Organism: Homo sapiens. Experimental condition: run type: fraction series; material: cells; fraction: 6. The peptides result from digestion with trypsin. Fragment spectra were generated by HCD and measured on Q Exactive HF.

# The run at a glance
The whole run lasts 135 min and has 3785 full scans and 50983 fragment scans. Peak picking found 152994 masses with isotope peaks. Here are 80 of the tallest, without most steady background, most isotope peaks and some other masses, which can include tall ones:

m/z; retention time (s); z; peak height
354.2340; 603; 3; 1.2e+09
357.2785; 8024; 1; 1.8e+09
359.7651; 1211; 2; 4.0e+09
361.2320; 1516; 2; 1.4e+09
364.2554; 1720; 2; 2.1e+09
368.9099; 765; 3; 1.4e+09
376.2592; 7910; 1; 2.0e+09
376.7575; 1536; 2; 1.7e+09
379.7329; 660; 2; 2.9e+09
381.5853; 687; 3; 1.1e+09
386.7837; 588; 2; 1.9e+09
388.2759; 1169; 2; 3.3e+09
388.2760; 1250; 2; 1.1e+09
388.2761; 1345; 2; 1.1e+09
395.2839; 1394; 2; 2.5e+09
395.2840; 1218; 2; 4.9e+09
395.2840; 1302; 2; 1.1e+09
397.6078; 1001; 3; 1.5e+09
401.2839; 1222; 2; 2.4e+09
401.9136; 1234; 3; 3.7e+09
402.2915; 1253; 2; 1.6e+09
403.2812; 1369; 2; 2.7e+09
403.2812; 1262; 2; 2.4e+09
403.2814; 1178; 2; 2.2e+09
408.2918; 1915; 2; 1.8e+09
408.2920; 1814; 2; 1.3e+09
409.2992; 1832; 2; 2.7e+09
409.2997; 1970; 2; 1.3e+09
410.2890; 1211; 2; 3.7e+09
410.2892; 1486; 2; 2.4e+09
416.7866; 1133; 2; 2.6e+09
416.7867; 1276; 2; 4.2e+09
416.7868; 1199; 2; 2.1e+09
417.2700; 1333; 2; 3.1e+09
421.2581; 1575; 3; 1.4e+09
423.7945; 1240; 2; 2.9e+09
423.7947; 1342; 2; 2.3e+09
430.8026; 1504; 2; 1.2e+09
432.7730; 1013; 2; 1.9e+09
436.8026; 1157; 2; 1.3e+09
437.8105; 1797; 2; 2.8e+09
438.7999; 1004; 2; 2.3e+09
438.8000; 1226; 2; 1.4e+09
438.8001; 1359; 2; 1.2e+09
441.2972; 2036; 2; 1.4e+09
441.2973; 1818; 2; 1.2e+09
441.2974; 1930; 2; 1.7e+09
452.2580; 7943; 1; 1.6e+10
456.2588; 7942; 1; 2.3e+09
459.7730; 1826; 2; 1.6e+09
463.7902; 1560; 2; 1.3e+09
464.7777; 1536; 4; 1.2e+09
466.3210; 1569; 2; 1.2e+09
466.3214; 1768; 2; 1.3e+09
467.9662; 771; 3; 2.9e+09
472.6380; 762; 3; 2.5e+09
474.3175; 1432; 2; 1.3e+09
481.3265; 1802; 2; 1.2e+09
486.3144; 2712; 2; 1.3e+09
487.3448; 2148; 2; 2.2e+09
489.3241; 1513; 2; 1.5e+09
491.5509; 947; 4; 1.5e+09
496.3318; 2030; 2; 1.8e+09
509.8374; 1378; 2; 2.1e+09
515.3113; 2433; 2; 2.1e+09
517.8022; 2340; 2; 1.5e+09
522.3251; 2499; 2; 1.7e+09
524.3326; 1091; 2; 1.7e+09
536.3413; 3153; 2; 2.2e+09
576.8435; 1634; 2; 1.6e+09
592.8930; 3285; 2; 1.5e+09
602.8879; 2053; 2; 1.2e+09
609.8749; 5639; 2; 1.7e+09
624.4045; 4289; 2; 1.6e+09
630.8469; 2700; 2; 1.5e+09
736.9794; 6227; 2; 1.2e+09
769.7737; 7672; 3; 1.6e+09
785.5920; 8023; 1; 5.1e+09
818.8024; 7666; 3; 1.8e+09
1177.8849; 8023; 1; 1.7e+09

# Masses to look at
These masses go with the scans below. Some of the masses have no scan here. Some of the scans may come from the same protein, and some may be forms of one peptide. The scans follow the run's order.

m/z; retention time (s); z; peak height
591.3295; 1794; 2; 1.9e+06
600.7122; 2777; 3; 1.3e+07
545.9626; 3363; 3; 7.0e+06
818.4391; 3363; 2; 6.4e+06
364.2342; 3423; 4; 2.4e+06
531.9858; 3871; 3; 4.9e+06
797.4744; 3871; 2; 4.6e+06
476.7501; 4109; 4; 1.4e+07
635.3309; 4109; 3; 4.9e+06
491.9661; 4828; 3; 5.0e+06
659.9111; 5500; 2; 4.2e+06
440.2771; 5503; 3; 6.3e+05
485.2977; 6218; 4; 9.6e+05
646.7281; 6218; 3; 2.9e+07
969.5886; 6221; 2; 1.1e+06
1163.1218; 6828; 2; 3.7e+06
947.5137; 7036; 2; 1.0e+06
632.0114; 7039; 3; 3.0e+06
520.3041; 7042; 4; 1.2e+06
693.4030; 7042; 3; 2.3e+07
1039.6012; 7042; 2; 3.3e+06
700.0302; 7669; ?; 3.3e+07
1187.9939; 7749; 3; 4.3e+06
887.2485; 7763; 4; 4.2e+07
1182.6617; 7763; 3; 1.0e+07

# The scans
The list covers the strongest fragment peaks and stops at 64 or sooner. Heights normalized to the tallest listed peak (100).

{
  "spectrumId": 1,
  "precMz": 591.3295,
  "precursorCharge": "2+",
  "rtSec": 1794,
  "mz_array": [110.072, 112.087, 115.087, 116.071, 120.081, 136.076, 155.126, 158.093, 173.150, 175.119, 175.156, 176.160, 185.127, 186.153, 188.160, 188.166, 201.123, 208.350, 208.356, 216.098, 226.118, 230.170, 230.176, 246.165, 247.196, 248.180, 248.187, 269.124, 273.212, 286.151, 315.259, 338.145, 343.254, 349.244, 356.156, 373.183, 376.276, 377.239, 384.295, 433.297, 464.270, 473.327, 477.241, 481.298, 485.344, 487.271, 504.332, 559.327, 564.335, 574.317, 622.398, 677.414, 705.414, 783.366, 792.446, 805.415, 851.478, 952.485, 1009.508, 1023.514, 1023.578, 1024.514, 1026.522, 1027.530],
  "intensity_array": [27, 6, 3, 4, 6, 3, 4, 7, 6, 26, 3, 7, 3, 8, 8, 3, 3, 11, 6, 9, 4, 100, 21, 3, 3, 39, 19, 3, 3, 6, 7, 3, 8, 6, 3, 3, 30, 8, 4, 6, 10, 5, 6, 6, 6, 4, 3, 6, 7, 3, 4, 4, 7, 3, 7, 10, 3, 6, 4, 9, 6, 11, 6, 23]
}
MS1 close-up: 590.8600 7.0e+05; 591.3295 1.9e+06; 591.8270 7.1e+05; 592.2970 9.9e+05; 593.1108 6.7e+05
Sequence: [+229.1629]-FSQISSQR (0.99)
From: Transcription termination factor 1 (TTF1, Q15361)
Interpreted peaks:
immonium R-NH3	112.09
immonium F	120.08
y1-NH3+	158.09
y1+	175.12
cleaved tag	230.17
y2-NH3+	286.15
a1+	349.24
y3-NH3+	373.18
b1+	377.24
b2+	464.27
y4+	477.24
a3+	564.34
b3-H2O+	574.32
a4+	677.41
b4+	705.41
b5+	792.45
y7+	805.42

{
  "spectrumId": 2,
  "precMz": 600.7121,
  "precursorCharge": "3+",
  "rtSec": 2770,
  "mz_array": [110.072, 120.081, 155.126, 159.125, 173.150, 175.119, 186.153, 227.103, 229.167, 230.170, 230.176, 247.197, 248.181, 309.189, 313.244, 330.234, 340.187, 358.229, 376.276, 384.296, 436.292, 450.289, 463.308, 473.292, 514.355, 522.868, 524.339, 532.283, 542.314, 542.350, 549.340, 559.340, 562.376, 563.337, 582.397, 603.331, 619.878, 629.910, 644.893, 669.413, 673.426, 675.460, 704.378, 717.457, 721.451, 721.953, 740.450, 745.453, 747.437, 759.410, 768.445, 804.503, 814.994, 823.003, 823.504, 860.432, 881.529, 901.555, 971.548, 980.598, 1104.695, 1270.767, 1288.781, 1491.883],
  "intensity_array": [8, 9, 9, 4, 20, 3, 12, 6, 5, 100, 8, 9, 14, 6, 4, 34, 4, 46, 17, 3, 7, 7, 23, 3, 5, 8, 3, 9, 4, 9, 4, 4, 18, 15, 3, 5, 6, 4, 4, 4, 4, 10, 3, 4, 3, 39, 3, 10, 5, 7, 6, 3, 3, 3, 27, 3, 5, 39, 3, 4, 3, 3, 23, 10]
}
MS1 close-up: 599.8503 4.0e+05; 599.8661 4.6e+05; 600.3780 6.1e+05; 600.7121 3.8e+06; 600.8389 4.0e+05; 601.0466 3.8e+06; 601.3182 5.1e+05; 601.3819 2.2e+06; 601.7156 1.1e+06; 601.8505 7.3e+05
Sequence: [+229.1629]-QPSK[+229.1629]PEIVSK[+229.1629] (0.99)
From: CD166 antigen (ALCAM, Q13740)
Interpreted peaks:
cleaved tag	230.17
a1+	330.23
internal PEI	340.19
b1+	358.23
y1+	376.28
b4++	450.29
y2+	463.31
internal PSK[+229.1629]-H2O	524.34
b3+	542.31
internal PSK[+229.1629]	542.35
y3+	562.38
b6++	563.34
b7++	619.88
y7++	629.91
b8++	669.41
y8++	673.43
y4+	675.46
y9++	721.95
internal PSK[+229.1629]PE	768.45
y5+	804.50
internal PSK[+229.1629]PEI	881.53
y6+	901.56

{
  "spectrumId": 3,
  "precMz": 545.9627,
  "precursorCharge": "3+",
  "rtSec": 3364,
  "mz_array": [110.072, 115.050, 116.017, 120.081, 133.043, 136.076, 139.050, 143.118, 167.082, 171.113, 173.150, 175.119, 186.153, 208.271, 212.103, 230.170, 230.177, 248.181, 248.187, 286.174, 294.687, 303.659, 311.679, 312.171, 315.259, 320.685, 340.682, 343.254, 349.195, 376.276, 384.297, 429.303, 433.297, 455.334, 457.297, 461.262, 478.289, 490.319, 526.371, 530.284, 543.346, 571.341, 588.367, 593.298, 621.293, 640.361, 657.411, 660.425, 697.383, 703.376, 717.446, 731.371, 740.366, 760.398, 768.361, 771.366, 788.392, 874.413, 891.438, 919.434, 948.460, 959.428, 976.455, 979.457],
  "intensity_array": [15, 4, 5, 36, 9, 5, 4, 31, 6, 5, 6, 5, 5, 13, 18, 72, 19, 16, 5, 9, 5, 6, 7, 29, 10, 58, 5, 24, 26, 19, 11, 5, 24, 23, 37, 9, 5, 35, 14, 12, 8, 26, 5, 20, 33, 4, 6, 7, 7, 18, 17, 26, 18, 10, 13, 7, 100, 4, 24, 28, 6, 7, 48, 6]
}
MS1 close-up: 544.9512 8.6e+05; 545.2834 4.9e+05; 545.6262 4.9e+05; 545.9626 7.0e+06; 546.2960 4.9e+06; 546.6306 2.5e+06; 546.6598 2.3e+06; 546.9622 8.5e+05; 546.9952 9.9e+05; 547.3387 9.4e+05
Sequence: [+229.1629]-LNNC[+57.0215]GMGIGGGK[+229.1629] (0.99)
From: Ran GTPase-activating protein 1 (RANGAP1, P46060)
Interpreted peaks:
immonium C(cam)	133.04
cleaved tag	230.17
a1+	315.26
b1+	343.25
y1+	376.28
a2+	429.30
y2+	433.30
b2+	457.30
y3+	490.32
a3+	543.35
b3+	571.34
y5+	660.43
a4+	703.38
y6+	717.45
b4+	731.37
a5+	760.40
b5-NH3+	771.37
b5+	788.39
a6+	891.44
b6+	919.43
a7+	948.46
b7-NH3+	959.43
b7+	976.46

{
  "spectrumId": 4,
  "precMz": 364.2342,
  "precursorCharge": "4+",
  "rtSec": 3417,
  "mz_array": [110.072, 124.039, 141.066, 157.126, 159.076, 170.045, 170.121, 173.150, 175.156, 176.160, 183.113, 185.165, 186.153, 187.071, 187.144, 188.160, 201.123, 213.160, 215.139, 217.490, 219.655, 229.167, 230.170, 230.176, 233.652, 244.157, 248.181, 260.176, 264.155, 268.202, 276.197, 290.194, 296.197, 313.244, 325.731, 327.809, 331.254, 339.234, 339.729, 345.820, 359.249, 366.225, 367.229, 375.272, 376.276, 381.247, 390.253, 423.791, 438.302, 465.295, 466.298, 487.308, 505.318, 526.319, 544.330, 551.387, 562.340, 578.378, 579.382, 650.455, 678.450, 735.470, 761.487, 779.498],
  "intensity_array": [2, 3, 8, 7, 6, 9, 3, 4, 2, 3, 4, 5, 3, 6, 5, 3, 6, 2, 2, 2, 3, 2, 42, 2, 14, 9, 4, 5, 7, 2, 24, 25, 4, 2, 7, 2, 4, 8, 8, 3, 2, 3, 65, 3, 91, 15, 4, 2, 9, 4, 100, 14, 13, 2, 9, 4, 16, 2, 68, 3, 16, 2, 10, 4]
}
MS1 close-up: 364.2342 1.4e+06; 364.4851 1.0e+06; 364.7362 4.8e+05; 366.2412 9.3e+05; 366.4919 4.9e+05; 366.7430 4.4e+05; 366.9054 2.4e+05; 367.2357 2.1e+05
Sequence: [+229.1629]-HVLVTLGEK[+229.1629] (0.99)
From: Myosin light polypeptide 6 (MYL6, P60660)
Interpreted peaks:
immonium H	110.07
internal GE-CO	159.08
internal VT-H2O	183.11
internal VL-CO	185.17
internal GE	187.07
internal TL-CO	187.14
internal VT	201.12
internal VL	213.16
internal TL	215.14
cleaved tag	230.17
b2++	233.65
y2-H2O++	244.16
b3++	290.19
a1+	339.23
b4++	339.73
y1-NH3+	359.25
b1+	367.23
y1+	376.28
b5-H2O++	381.25
b5++	390.25
a2+	438.30
b2+	466.30
y2-H2O+	487.31
y2+	505.32
y3-H2O+	544.33
a3+	551.39
y3+	562.34
b3+	579.38
a4+	650.46
b4+	678.45
b5-H2O+	761.49
b5+	779.50

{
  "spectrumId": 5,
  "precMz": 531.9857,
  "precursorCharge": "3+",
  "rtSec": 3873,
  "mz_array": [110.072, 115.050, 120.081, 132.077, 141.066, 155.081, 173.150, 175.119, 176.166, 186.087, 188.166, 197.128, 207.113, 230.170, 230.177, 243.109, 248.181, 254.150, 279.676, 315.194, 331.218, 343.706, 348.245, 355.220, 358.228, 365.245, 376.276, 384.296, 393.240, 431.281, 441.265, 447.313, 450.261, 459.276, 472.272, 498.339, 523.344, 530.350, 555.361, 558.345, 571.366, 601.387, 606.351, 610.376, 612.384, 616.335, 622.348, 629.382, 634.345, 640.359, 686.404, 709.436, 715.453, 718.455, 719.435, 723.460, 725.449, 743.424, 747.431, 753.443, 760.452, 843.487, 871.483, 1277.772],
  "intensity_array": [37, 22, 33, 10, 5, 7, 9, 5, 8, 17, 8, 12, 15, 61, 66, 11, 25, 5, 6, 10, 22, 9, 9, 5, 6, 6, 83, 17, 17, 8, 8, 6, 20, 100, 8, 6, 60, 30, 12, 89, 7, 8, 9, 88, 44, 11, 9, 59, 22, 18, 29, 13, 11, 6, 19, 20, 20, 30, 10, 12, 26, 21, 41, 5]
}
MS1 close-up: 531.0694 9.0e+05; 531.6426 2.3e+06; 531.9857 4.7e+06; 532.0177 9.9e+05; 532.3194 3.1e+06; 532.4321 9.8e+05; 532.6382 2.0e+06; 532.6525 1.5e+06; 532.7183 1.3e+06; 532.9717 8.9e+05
Sequence: [+229.1629]-TQVAGGQLSFK[+229.1629] (0.99)
From: Ran GTPase-activating protein 1 (RANGAP1, P46060)
Interpreted peaks:
internal GG	115.05
immonium F	120.08
internal GQ	186.09
cleaved tag	230.17
internal GGQ	243.11
b1+	331.22
y1+	376.28
a2+	431.28
b2-H2O+	441.27
b2+	459.28
y2+	523.34
a3+	530.35
b3+	558.35
a4+	601.39
y3+	610.38
b4+	629.38
b5+	686.40
y4+	723.46
b6+	743.42
a7+	843.49
b7+	871.48

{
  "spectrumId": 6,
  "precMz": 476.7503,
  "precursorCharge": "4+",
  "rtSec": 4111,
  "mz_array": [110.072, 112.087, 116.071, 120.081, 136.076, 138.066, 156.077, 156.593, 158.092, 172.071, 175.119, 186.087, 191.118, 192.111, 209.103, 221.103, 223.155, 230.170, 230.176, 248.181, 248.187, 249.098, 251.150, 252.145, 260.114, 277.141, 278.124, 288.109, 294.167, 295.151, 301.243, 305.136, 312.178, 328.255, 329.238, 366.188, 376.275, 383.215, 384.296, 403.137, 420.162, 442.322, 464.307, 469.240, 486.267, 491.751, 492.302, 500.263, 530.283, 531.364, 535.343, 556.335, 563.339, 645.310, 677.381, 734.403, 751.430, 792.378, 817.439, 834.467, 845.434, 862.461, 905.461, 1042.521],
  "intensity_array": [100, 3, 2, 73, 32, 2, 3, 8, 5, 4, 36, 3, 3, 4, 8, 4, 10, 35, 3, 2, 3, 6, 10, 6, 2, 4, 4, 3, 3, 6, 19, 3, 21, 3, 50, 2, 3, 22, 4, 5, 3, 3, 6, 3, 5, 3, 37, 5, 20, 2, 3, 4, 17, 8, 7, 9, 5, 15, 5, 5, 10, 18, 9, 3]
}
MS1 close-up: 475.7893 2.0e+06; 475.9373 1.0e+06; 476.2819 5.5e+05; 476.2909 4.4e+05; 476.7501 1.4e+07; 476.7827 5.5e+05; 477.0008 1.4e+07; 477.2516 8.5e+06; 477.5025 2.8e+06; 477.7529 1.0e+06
Sequence: [+229.1629]-VYANGQHLFDFAHR (0.99)
From: Galectin-4 (LGALS4, P56470)
Interpreted peaks:
immonium H	110.07
immonium R-NH3	112.09
immonium F	120.08
immonium Y	136.08
y2++	156.59
y1-NH3+	158.09
internal NG	172.07
y1+	175.12
internal AN	186.09
y3++	192.11
internal AH	209.10
internal HL-CO	223.16
cleaved tag	230.17
internal HL	251.15
y2-H2O+	294.17
y2-NH3+	295.15
a1+	301.24
y2+	312.18
b1+	329.24
y3-NH3+	366.19
y3+	383.22
a2+	464.31
b7-NH3++	491.75
b2+	492.30
b7++	500.26
y4+	530.28
a3+	535.34
b3+	563.34
y5+	645.31
b4+	677.38
b5+	734.40
y6+	792.38
a6+	834.47
b6-NH3+	845.43
b6+	862.46
y7+	905.46
y8+	1042.52

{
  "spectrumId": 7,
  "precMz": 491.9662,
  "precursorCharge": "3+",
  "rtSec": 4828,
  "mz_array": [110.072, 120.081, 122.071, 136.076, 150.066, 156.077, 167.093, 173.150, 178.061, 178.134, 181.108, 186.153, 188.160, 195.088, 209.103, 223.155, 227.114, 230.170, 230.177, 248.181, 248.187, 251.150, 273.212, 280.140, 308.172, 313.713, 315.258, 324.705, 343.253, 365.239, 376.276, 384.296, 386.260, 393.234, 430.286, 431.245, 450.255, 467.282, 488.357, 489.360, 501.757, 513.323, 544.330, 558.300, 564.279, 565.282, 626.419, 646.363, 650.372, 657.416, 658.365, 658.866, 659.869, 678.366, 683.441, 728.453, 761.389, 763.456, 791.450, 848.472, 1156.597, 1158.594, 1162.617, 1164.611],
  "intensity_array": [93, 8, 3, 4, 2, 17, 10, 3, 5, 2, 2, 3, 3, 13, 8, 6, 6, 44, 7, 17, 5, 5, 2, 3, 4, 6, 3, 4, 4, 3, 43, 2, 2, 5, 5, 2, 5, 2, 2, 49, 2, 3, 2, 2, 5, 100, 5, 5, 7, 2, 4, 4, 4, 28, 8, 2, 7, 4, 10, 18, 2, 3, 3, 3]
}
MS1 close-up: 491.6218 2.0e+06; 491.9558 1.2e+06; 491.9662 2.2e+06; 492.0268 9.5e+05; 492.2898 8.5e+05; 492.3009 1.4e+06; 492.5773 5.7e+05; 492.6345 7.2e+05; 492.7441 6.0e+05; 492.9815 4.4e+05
Sequence: [+229.1629]-YGDLLGHLK[+229.1629] (0.99)
From: Bis(monoacylglycero)phosphate synthase CLN5 (CLN5, O75503)
Interpreted peaks:
immonium H	110.07
immonium Y	136.08
internal GH-CO	167.09
internal GH	195.09
internal HL-CO	223.16
cleaved tag	230.17
internal HL	251.15
internal LGH	308.17
y3++	313.71
a1+	365.24
y1+	376.28
b1+	393.23
b2+	450.26
y2+	489.36
b3+	565.28
y3+	626.42
a4+	650.37
b4+	678.37
y4+	683.44
a5+	763.46
b5+	791.45
b6+	848.47

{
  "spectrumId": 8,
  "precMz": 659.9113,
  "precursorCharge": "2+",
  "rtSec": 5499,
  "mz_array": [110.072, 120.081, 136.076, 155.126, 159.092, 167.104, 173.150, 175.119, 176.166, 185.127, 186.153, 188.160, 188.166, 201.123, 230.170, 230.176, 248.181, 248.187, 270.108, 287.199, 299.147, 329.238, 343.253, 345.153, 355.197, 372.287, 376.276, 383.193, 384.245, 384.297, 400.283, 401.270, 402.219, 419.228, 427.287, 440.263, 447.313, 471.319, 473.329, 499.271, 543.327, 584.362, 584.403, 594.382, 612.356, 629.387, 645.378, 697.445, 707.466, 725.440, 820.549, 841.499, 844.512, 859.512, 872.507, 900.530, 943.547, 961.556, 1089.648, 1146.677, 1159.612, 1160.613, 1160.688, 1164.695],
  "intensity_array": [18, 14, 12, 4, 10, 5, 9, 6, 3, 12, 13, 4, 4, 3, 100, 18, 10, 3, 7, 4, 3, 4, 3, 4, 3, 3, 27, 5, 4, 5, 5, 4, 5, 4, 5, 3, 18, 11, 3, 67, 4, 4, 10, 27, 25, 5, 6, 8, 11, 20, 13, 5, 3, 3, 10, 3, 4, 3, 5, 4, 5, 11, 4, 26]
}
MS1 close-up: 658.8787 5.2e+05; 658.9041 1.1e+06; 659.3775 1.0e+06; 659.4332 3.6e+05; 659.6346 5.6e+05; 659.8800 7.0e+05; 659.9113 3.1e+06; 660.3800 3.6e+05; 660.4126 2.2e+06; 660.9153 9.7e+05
Sequence: [+229.1629]-PGDLIFAK[+229.1629] (0.99)
From: PC4 and SFRS1-interacting protein (PSIP1, O75475)
Interpreted peaks:
immonium F	120.08
cleaved tag	230.17
y1+	376.28
b2+	384.25
y2+	447.31
b3+	499.27
a4+	584.36
y3+	594.38
b4+	612.36
a5+	697.45
y4+	707.47
b5+	725.44
y5+	820.55
a6+	844.51
b6+	872.51
b7+	943.55

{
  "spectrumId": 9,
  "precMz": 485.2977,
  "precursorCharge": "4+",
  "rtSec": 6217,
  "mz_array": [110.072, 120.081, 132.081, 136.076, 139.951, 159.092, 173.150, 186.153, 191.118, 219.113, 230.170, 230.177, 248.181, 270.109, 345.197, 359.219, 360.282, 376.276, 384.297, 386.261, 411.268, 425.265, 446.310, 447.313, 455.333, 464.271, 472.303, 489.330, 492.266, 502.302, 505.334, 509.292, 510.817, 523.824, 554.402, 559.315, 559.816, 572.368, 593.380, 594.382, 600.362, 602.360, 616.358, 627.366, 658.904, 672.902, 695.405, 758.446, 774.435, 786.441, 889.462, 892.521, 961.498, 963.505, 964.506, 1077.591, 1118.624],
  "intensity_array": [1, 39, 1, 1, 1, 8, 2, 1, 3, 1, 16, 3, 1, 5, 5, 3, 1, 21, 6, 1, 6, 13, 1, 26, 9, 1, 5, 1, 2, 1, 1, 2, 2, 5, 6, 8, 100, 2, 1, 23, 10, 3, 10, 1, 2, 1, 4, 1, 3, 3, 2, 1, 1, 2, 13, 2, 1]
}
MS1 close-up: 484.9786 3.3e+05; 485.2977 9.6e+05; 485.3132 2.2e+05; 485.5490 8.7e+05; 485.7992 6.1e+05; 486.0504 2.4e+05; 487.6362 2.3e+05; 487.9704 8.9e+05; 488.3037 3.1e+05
Compared with scan 8, the neutral mass is about 619.35 Da heavier. Recurring here: that scan's y1+, y2+ and y3+. Shifted by that mass: scan 8's b3+ to 1118.62 (b6+ here).
Sequence: [+229.1629]-DFK[+229.1629]PGDLIFAK[+229.1629] (0.99)
From: PC4 and SFRS1-interacting protein (PSIP1, O75475)
Interpreted peaks:
immonium F	120.08
internal FA-CO	191.12
internal FA	219.11
cleaved tag	230.17
internal PGD	270.11
b1+	345.20
y1+	376.28
b3++	425.27
y2+	447.31
a2+	464.27
b2+	492.27
b5++	502.30
internal FK[+229.1629]	505.33
b6++	559.82
y3+	594.38
b7++	616.36
internal K[+229.1629]PGD	627.37
b8++	672.90
b6+	1118.62

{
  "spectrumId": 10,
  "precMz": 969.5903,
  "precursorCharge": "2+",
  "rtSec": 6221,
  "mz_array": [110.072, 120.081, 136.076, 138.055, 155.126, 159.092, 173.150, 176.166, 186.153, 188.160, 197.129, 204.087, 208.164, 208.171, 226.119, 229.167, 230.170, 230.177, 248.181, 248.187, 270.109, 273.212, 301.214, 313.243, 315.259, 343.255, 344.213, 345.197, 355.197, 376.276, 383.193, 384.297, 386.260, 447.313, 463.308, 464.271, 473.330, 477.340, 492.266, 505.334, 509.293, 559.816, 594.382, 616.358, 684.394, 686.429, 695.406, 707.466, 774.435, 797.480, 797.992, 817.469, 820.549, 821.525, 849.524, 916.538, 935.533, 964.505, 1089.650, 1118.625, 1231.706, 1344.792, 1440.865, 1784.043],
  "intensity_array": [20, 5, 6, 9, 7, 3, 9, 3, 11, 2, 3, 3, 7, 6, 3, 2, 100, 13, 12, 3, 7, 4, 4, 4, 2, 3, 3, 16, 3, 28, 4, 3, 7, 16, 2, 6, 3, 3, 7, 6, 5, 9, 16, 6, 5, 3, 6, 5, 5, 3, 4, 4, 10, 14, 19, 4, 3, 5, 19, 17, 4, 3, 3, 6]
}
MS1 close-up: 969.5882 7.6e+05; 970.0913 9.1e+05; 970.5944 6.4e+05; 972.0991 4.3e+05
Same neutral mass as scan 9, in a different charge state and at about the same time. The peaks in common include scan 9's b1+, b2+, b6+, b6++, b7++, y1+, y2+ and y3+.
Sequence: [+229.1629]-DFK[+229.1629]PGDLIFAK[+229.1629] (0.99)
From: PC4 and SFRS1-interacting protein (PSIP1, O75475)
Interpreted peaks:
immonium F	120.08
cleaved tag	230.17
internal PGD	270.11
b1+	345.20
y1+	376.28
internal PGDL	383.19
y2+	447.31
a2+	464.27
b2+	492.27
b6++	559.82
y3+	594.38
b7++	616.36
y4+	707.47
y5+	820.55
a3+	821.53
b3+	849.52
y8+	1089.65
b6+	1118.63
b7+	1231.71
b8+	1344.79

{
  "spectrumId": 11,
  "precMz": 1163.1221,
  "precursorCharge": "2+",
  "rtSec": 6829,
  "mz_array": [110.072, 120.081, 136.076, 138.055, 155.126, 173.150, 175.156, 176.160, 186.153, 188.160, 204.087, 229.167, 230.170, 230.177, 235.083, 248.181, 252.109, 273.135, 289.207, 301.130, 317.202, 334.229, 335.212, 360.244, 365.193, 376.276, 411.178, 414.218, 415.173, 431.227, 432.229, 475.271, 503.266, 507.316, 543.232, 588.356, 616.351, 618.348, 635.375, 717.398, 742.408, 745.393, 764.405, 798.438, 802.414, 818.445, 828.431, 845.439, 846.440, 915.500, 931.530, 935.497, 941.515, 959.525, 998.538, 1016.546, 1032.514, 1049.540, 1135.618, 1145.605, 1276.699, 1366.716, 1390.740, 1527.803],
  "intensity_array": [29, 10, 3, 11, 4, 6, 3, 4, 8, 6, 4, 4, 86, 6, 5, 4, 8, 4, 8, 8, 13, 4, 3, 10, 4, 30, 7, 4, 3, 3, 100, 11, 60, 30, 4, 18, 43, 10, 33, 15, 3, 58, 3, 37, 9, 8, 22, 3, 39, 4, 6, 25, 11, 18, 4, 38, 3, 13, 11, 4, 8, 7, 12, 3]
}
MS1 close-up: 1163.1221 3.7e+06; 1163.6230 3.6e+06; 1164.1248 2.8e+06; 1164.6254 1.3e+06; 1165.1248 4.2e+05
Sequence: [+229.1629]-SDALETLGFLNHYQMK[+229.1629] (0.99)
From: Heterogeneous nuclear ribonucleoprotein L (HNRNPL, P14866)
Interpreted peaks:
immonium H	110.07
immonium F	120.08
immonium Y	136.08
cleaved tag	230.17
internal NH	252.11
internal HY-CO	273.14
a1+	289.21
internal HY	301.13
b1+	317.20
internal LNH	365.19
y1+	376.28
b2-H2O+	414.22
internal NHY	415.17
b2+	432.23
a3+	475.27
b3+	503.27
y2+	507.32
internal NHYQ	543.23
a4+	588.36
b4+	616.35
y3-NH3+	618.35
y3+	635.38
a5+	717.40
b5+	745.39
b12++	764.41
y4+	798.44
a6+	818.45
b6-H2O+	828.43
b6+	846.44
a7+	931.53
y5+	935.50
b7-H2O+	941.52
b7+	959.53
b8-H2O+	998.54
b8+	1016.55
y6-NH3+	1032.51
y6+	1049.54
b9-H2O+	1145.61
b10+	1276.70
y9+	1366.72
b11+	1390.74
b12+	1527.80

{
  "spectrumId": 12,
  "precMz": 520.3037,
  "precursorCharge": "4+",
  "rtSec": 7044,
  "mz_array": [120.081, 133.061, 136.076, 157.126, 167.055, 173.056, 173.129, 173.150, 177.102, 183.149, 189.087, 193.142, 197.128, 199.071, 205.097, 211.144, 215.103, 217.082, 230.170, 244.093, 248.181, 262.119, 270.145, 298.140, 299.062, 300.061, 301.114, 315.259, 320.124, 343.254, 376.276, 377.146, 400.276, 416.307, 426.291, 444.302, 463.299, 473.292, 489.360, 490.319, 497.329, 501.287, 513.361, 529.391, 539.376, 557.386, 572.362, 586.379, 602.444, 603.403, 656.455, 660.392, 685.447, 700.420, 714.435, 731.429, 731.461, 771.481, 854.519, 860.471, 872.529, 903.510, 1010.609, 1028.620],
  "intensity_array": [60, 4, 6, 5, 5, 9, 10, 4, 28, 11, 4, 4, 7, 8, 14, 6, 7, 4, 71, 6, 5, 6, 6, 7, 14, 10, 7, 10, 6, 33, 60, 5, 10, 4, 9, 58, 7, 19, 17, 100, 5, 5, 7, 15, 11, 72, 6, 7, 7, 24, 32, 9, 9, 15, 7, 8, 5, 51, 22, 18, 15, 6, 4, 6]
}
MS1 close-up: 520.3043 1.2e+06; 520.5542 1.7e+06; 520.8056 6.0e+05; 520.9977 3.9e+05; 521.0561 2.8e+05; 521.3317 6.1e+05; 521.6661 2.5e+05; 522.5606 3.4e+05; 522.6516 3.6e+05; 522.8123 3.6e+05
Sequence: [+229.1629]-LTIVDTVGFGDQINK[+229.1629] (0.99)
From: Septin-11 (SEPTIN11, Q9NVA2)
Interpreted peaks:
immonium F	120.08
internal GD	173.06
internal GF-CO	177.10
internal DT-CO	189.09
internal DT-H2O	199.07
internal GF	205.10
internal VD	215.10
internal DT	217.08
cleaved tag	230.17
internal DQ	244.09
internal GFG	262.12
internal GDQ	301.11
a1+	315.26
internal FGD	320.12
b1+	343.25
y1+	376.28
internal GFGD	377.15
a2+	416.31
b2-H2O+	426.29
b2+	444.30
y2-NH3+	473.29
y2+	490.32
a3+	529.39
b3-H2O+	539.38
b3+	557.39
y3-NH3+	586.38
y3+	603.40
b4+	656.46
y4-NH3+	714.44
y4+	731.46
b5+	771.48
b6-H2O+	854.52
b6+	872.53
y6+	903.51
b8-H2O+	1010.61
b8+	1028.62

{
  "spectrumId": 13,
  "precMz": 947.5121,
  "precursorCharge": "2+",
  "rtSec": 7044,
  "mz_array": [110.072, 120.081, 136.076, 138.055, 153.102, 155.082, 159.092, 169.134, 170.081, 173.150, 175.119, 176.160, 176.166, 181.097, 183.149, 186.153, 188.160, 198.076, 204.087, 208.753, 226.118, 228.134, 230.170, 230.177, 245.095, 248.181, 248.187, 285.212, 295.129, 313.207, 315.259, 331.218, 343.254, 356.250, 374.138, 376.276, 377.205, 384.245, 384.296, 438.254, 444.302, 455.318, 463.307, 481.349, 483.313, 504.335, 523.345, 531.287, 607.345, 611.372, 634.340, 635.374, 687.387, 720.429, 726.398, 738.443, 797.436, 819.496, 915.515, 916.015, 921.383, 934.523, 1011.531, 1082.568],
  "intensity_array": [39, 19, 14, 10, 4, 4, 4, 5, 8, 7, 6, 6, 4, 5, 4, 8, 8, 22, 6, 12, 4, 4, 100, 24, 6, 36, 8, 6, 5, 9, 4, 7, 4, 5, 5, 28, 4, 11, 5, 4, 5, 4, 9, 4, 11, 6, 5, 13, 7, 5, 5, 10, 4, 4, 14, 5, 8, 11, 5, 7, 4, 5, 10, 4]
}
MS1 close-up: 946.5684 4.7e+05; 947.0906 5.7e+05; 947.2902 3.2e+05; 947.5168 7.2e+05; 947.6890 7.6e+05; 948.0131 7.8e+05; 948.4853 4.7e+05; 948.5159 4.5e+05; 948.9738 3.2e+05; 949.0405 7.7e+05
Sequence: [+229.1629]-M[+15.9949]AVQDAVDALMQK[+229.1629] (0.90)
From: Ran GTPase-activating protein 1 (RANGAP1, P46060)
Interpreted peaks:
cleaved tag	230.17
y1+	376.28
b1+	377.21
b2-CH4SO+	384.25
b3-CH4SO+	483.31
y2+	504.34
b4-CH4SO+	611.37
y3+	635.37
b5-CH4SO+	726.40
b6-CH4SO+	797.44
y5+	819.50
p-CH4SO++	915.52
p-CH4SO++ 13C	916.02
y6+	934.52
b8-CH4SO+	1011.53
b9-CH4SO+	1082.57

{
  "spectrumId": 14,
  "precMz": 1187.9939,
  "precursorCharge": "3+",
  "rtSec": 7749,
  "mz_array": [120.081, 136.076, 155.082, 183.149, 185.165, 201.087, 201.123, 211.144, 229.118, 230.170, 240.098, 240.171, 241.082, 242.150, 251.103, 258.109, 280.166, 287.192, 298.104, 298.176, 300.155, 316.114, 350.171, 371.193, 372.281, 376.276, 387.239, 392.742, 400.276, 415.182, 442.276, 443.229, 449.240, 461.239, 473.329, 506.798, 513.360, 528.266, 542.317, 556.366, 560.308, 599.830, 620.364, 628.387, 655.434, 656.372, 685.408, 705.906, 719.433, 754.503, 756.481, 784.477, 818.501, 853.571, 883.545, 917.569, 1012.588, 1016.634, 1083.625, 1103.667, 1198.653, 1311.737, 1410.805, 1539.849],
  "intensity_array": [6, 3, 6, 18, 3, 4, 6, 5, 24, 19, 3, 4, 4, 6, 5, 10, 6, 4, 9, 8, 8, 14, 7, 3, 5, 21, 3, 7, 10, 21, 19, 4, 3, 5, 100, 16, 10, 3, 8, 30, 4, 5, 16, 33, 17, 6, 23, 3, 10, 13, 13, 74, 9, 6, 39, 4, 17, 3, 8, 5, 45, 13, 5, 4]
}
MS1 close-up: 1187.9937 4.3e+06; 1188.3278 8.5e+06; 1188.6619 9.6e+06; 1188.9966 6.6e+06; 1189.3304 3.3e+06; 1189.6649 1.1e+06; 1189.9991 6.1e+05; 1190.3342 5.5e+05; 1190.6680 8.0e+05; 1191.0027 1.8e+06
Sequence: [+229.1629]-GLIDGVVEADLVEALQEFGPISYVVVM[+15.9949]PK[+229.1629] (0.99)
From: Heterogeneous nuclear ribonucleoprotein L (HNRNPL, P14866)
Interpreted peaks:
immonium F	120.08
immonium Y	136.08
internal GP	155.08
internal PI-CO	183.15
internal EA	201.09
internal IS	201.12
internal PI	211.14
internal ID	229.12
cleaved tag	230.17
internal QE-H2O	240.10
internal LQ	242.15
internal SY	251.10
internal QE	258.11
internal PIS-H2O	280.17
b1+	287.19
internal EAD-H2O	298.10
internal PIS	298.18
internal VEA	300.16
internal EAD	316.11
internal SYV	350.17
internal LQE	371.19
a2+	372.28
y1+	376.28
b2+	400.28
internal VEAD	415.18
internal VVM[+15.9949]P	443.23
internal SYVV	449.24
internal PISY	461.24
y2+	473.33
b3+	513.36
y3-CH4SO+	556.37
internal PISYV	560.31
y3+	620.36
b4+	628.39
y4-CH4SO+	655.43
b5+	685.41
y4+	719.43
y5-CH4SO+	754.50
a6+	756.48
b6+	784.48
y5+	818.50
y6-CH4SO+	853.57
b7+	883.55
y6+	917.57
b8+	1012.59
y7-CH4SO+	1016.63
b9+	1083.63
y8-CH4SO+	1103.67
b10+	1198.65
b11+	1311.74
b12+	1410.81
b13+	1539.85

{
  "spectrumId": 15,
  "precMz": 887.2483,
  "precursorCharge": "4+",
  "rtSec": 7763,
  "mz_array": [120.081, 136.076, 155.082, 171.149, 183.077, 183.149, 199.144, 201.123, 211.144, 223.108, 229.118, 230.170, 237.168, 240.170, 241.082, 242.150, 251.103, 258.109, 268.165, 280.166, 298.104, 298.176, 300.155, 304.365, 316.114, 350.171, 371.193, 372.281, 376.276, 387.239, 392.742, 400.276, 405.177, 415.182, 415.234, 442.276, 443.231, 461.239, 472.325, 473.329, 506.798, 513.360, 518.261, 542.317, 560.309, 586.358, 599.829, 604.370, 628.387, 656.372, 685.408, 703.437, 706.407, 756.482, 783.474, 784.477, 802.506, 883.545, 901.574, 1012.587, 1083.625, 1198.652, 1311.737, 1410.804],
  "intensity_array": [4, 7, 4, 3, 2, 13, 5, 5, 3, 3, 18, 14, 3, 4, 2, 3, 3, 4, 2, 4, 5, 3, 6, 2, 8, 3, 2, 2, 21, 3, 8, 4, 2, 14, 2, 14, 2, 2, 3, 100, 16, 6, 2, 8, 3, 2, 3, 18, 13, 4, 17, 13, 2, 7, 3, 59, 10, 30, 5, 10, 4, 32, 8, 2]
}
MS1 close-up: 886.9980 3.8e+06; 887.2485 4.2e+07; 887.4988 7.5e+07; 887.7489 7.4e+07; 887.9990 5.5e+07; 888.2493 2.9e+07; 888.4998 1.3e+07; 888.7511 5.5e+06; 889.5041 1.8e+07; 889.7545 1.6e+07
Against scan 14, this peptide measures about 16.00 Da lighter. Recurring here: scan 14's b7+, b8+, b9+, b10+, b11+, b12+, y1+ and y2+. Moved by the same mass: that scan's y3+ to 604.37, y4+ to 703.44, y5+ to 802.51, y6+ to 901.57.
Sequence: [+229.1629]-GLIDGVVEADLVEALQEFGPISYVVVMPK[+229.1629] (0.99)
From: Heterogeneous nuclear ribonucleoprotein L (HNRNPL, P14866)
Interpreted peaks:
immonium F	120.08
immonium Y	136.08
internal GP	155.08
internal VV-CO	171.15
internal PI-CO	183.15
internal VV	199.14
internal IS	201.12
internal PI	211.14
internal SY-CO	223.11
internal ID	229.12
cleaved tag	230.17
y2++	237.17
internal LQ	242.15
internal SY	251.10
internal QE	258.11
internal GPI	268.17
internal PIS-H2O	280.17
internal EAD-H2O	298.10
internal PIS	298.18
internal VEA	300.16
internal EAD	316.11
internal SYV	350.17
internal LQE	371.19
a2+	372.28
y1+	376.28
b2+	400.28
internal QEF	405.18
internal VEAD	415.18
internal FGPI	415.23
internal PISY	461.24
y2+	473.33
b3+	513.36
internal LQEF	518.26
internal PISYV	560.31
y3-H2O+	586.36
y3+	604.37
b4+	628.39
b5+	685.41
y4+	703.44
a6+	756.48
b6+	784.48
y5+	802.51
b7+	883.55
y6+	901.57
b8+	1012.59
b9+	1083.63
b10+	1198.65
b11+	1311.74
b12+	1410.80

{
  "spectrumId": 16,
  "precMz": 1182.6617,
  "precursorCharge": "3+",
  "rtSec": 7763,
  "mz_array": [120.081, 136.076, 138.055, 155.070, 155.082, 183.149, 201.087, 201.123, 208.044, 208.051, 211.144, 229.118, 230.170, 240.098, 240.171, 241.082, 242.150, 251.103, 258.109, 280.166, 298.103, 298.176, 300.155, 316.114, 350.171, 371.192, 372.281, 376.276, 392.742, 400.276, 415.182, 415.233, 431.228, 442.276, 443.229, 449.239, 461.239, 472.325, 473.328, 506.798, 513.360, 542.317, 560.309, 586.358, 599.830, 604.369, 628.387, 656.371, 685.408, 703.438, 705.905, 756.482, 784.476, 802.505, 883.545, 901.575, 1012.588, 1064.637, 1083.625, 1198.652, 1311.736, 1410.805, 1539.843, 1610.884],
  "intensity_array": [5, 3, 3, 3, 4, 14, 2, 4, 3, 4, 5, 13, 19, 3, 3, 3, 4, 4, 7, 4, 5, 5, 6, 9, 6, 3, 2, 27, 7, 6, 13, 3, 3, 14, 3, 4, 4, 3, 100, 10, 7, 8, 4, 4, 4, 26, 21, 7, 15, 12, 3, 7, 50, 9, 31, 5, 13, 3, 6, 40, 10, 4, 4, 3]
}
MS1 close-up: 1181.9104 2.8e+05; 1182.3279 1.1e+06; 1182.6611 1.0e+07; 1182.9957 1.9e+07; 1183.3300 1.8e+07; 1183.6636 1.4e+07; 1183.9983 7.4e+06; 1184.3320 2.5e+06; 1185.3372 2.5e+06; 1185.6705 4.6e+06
The same neutral mass as scan 15, in a different charge state and at about the same time. Shared peaks include scan 15's b11+, b12+, y1+, y2+, y3+, y4+, y5+ and y6+.
Sequence: [+229.1629]-GLIDGVVEADLVEALQEFGPISYVVVMPK[+229.1629] (0.99)
From: Heterogeneous nuclear ribonucleoprotein L (HNRNPL, P14866)
Interpreted peaks:
immonium F	120.08
immonium Y	136.08
internal GP	155.08
internal PI-CO	183.15
internal EA	201.09
internal IS	201.12
internal PI	211.14
internal ID	229.12
cleaved tag	230.17
internal QE-H2O	240.10
internal LQ	242.15
internal SY	251.10
internal QE	258.11
internal PIS-H2O	280.17
internal EAD-H2O	298.10
internal PIS	298.18
internal VEA	300.16
internal EAD	316.11
internal SYV	350.17
internal LQE	371.19
a2+	372.28
y1+	376.28
b2+	400.28
internal VEAD	415.18
internal FGPI	415.23
internal SYVV	449.24
internal PISY	461.24
y2+	473.33
b3+	513.36
internal PISYV	560.31
y3-H2O+	586.36
y3+	604.37
b4+	628.39
b5+	685.41
y4+	703.44
a6+	756.48
b6+	784.48
y5+	802.51
b7+	883.55
y6+	901.58
b8+	1012.59
y7+	1064.64
b9+	1083.63
b10+	1198.65
b11+	1311.74
b12+	1410.81
b13+	1539.84
b14+	1610.88

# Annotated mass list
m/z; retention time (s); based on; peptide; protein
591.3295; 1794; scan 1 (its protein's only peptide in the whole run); [+229.1629]-FSQISSQR; TTF1 (rests on one peptide)
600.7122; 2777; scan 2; [+229.1629]-QPSK[+229.1629]PEIVSK[+229.1629]; ALCAM
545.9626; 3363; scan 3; [+229.1629]-LNNC[+57.0215]GMGIGGGK[+229.1629]; RANGAP1
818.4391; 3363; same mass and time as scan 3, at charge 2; [+229.1629]-LNNC[+57.0215]GMGIGGGK[+229.1629]; RANGAP1
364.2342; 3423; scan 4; [+229.1629]-HVLVTLGEK[+229.1629]; MYL6
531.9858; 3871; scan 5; [+229.1629]-TQVAGGQLSFK[+229.1629]; RANGAP1
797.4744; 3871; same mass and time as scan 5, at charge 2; [+229.1629]-TQVAGGQLSFK[+229.1629]; RANGAP1
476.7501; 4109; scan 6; [+229.1629]-VYANGQHLFDFAHR; LGALS4
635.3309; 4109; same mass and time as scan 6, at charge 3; [+229.1629]-VYANGQHLFDFAHR; LGALS4
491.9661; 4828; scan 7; [+229.1629]-YGDLLGHLK[+229.1629]; CLN5
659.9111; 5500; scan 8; [+229.1629]-PGDLIFAK[+229.1629]; PSIP1
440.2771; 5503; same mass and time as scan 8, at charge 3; [+229.1629]-PGDLIFAK[+229.1629]; PSIP1
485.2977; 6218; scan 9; [+229.1629]-DFK[+229.1629]PGDLIFAK[+229.1629]; PSIP1
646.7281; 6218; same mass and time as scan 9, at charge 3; [+229.1629]-DFK[+229.1629]PGDLIFAK[+229.1629]; PSIP1
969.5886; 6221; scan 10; [+229.1629]-DFK[+229.1629]PGDLIFAK[+229.1629]; PSIP1
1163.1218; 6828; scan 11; [+229.1629]-SDALETLGFLNHYQMK[+229.1629]; HNRNPL
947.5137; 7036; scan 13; [+229.1629]-M[+15.9949]AVQDAVDALMQK[+229.1629]; RANGAP1
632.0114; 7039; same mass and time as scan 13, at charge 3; [+229.1629]-M[+15.9949]AVQDAVDALMQK[+229.1629]; RANGAP1
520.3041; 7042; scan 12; [+229.1629]-LTIVDTVGFGDQINK[+229.1629]; SEPTIN11
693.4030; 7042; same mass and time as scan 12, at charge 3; [+229.1629]-LTIVDTVGFGDQINK[+229.1629]; SEPTIN11
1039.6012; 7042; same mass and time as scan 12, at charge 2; [+229.1629]-LTIVDTVGFGDQINK[+229.1629]; SEPTIN11
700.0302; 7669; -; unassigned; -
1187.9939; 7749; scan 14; [+229.1629]-GLIDGVVEADLVEALQEFGPISYVVVM[+15.9949]PK[+229.1629]; HNRNPL
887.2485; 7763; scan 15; [+229.1629]-GLIDGVVEADLVEALQEFGPISYVVVMPK[+229.1629]; HNRNPL
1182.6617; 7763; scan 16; [+229.1629]-GLIDGVVEADLVEALQEFGPISYVVVMPK[+229.1629]; HNRNPL

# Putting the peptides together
- Scans 3, 5 and 13: 3 peptides of Ran GTPase-activating protein 1 (RANGAP1, P46060). These scans cover residues 16-26, 149-160 and 488-500 of its 587 residues.
- Scans 8, 9 and 10: 2 peptides of PC4 and SFRS1-interacting protein (PSIP1, O75475). These scans cover residues 4-14 of its 530 residues.
- Scans 11, 14, 15 and 16: 2 peptides of Heterogeneous nuclear ribonucleoprotein L (HNRNPL, P14866). These scans cover residues 108-136 and 553-568 of its 589 residues.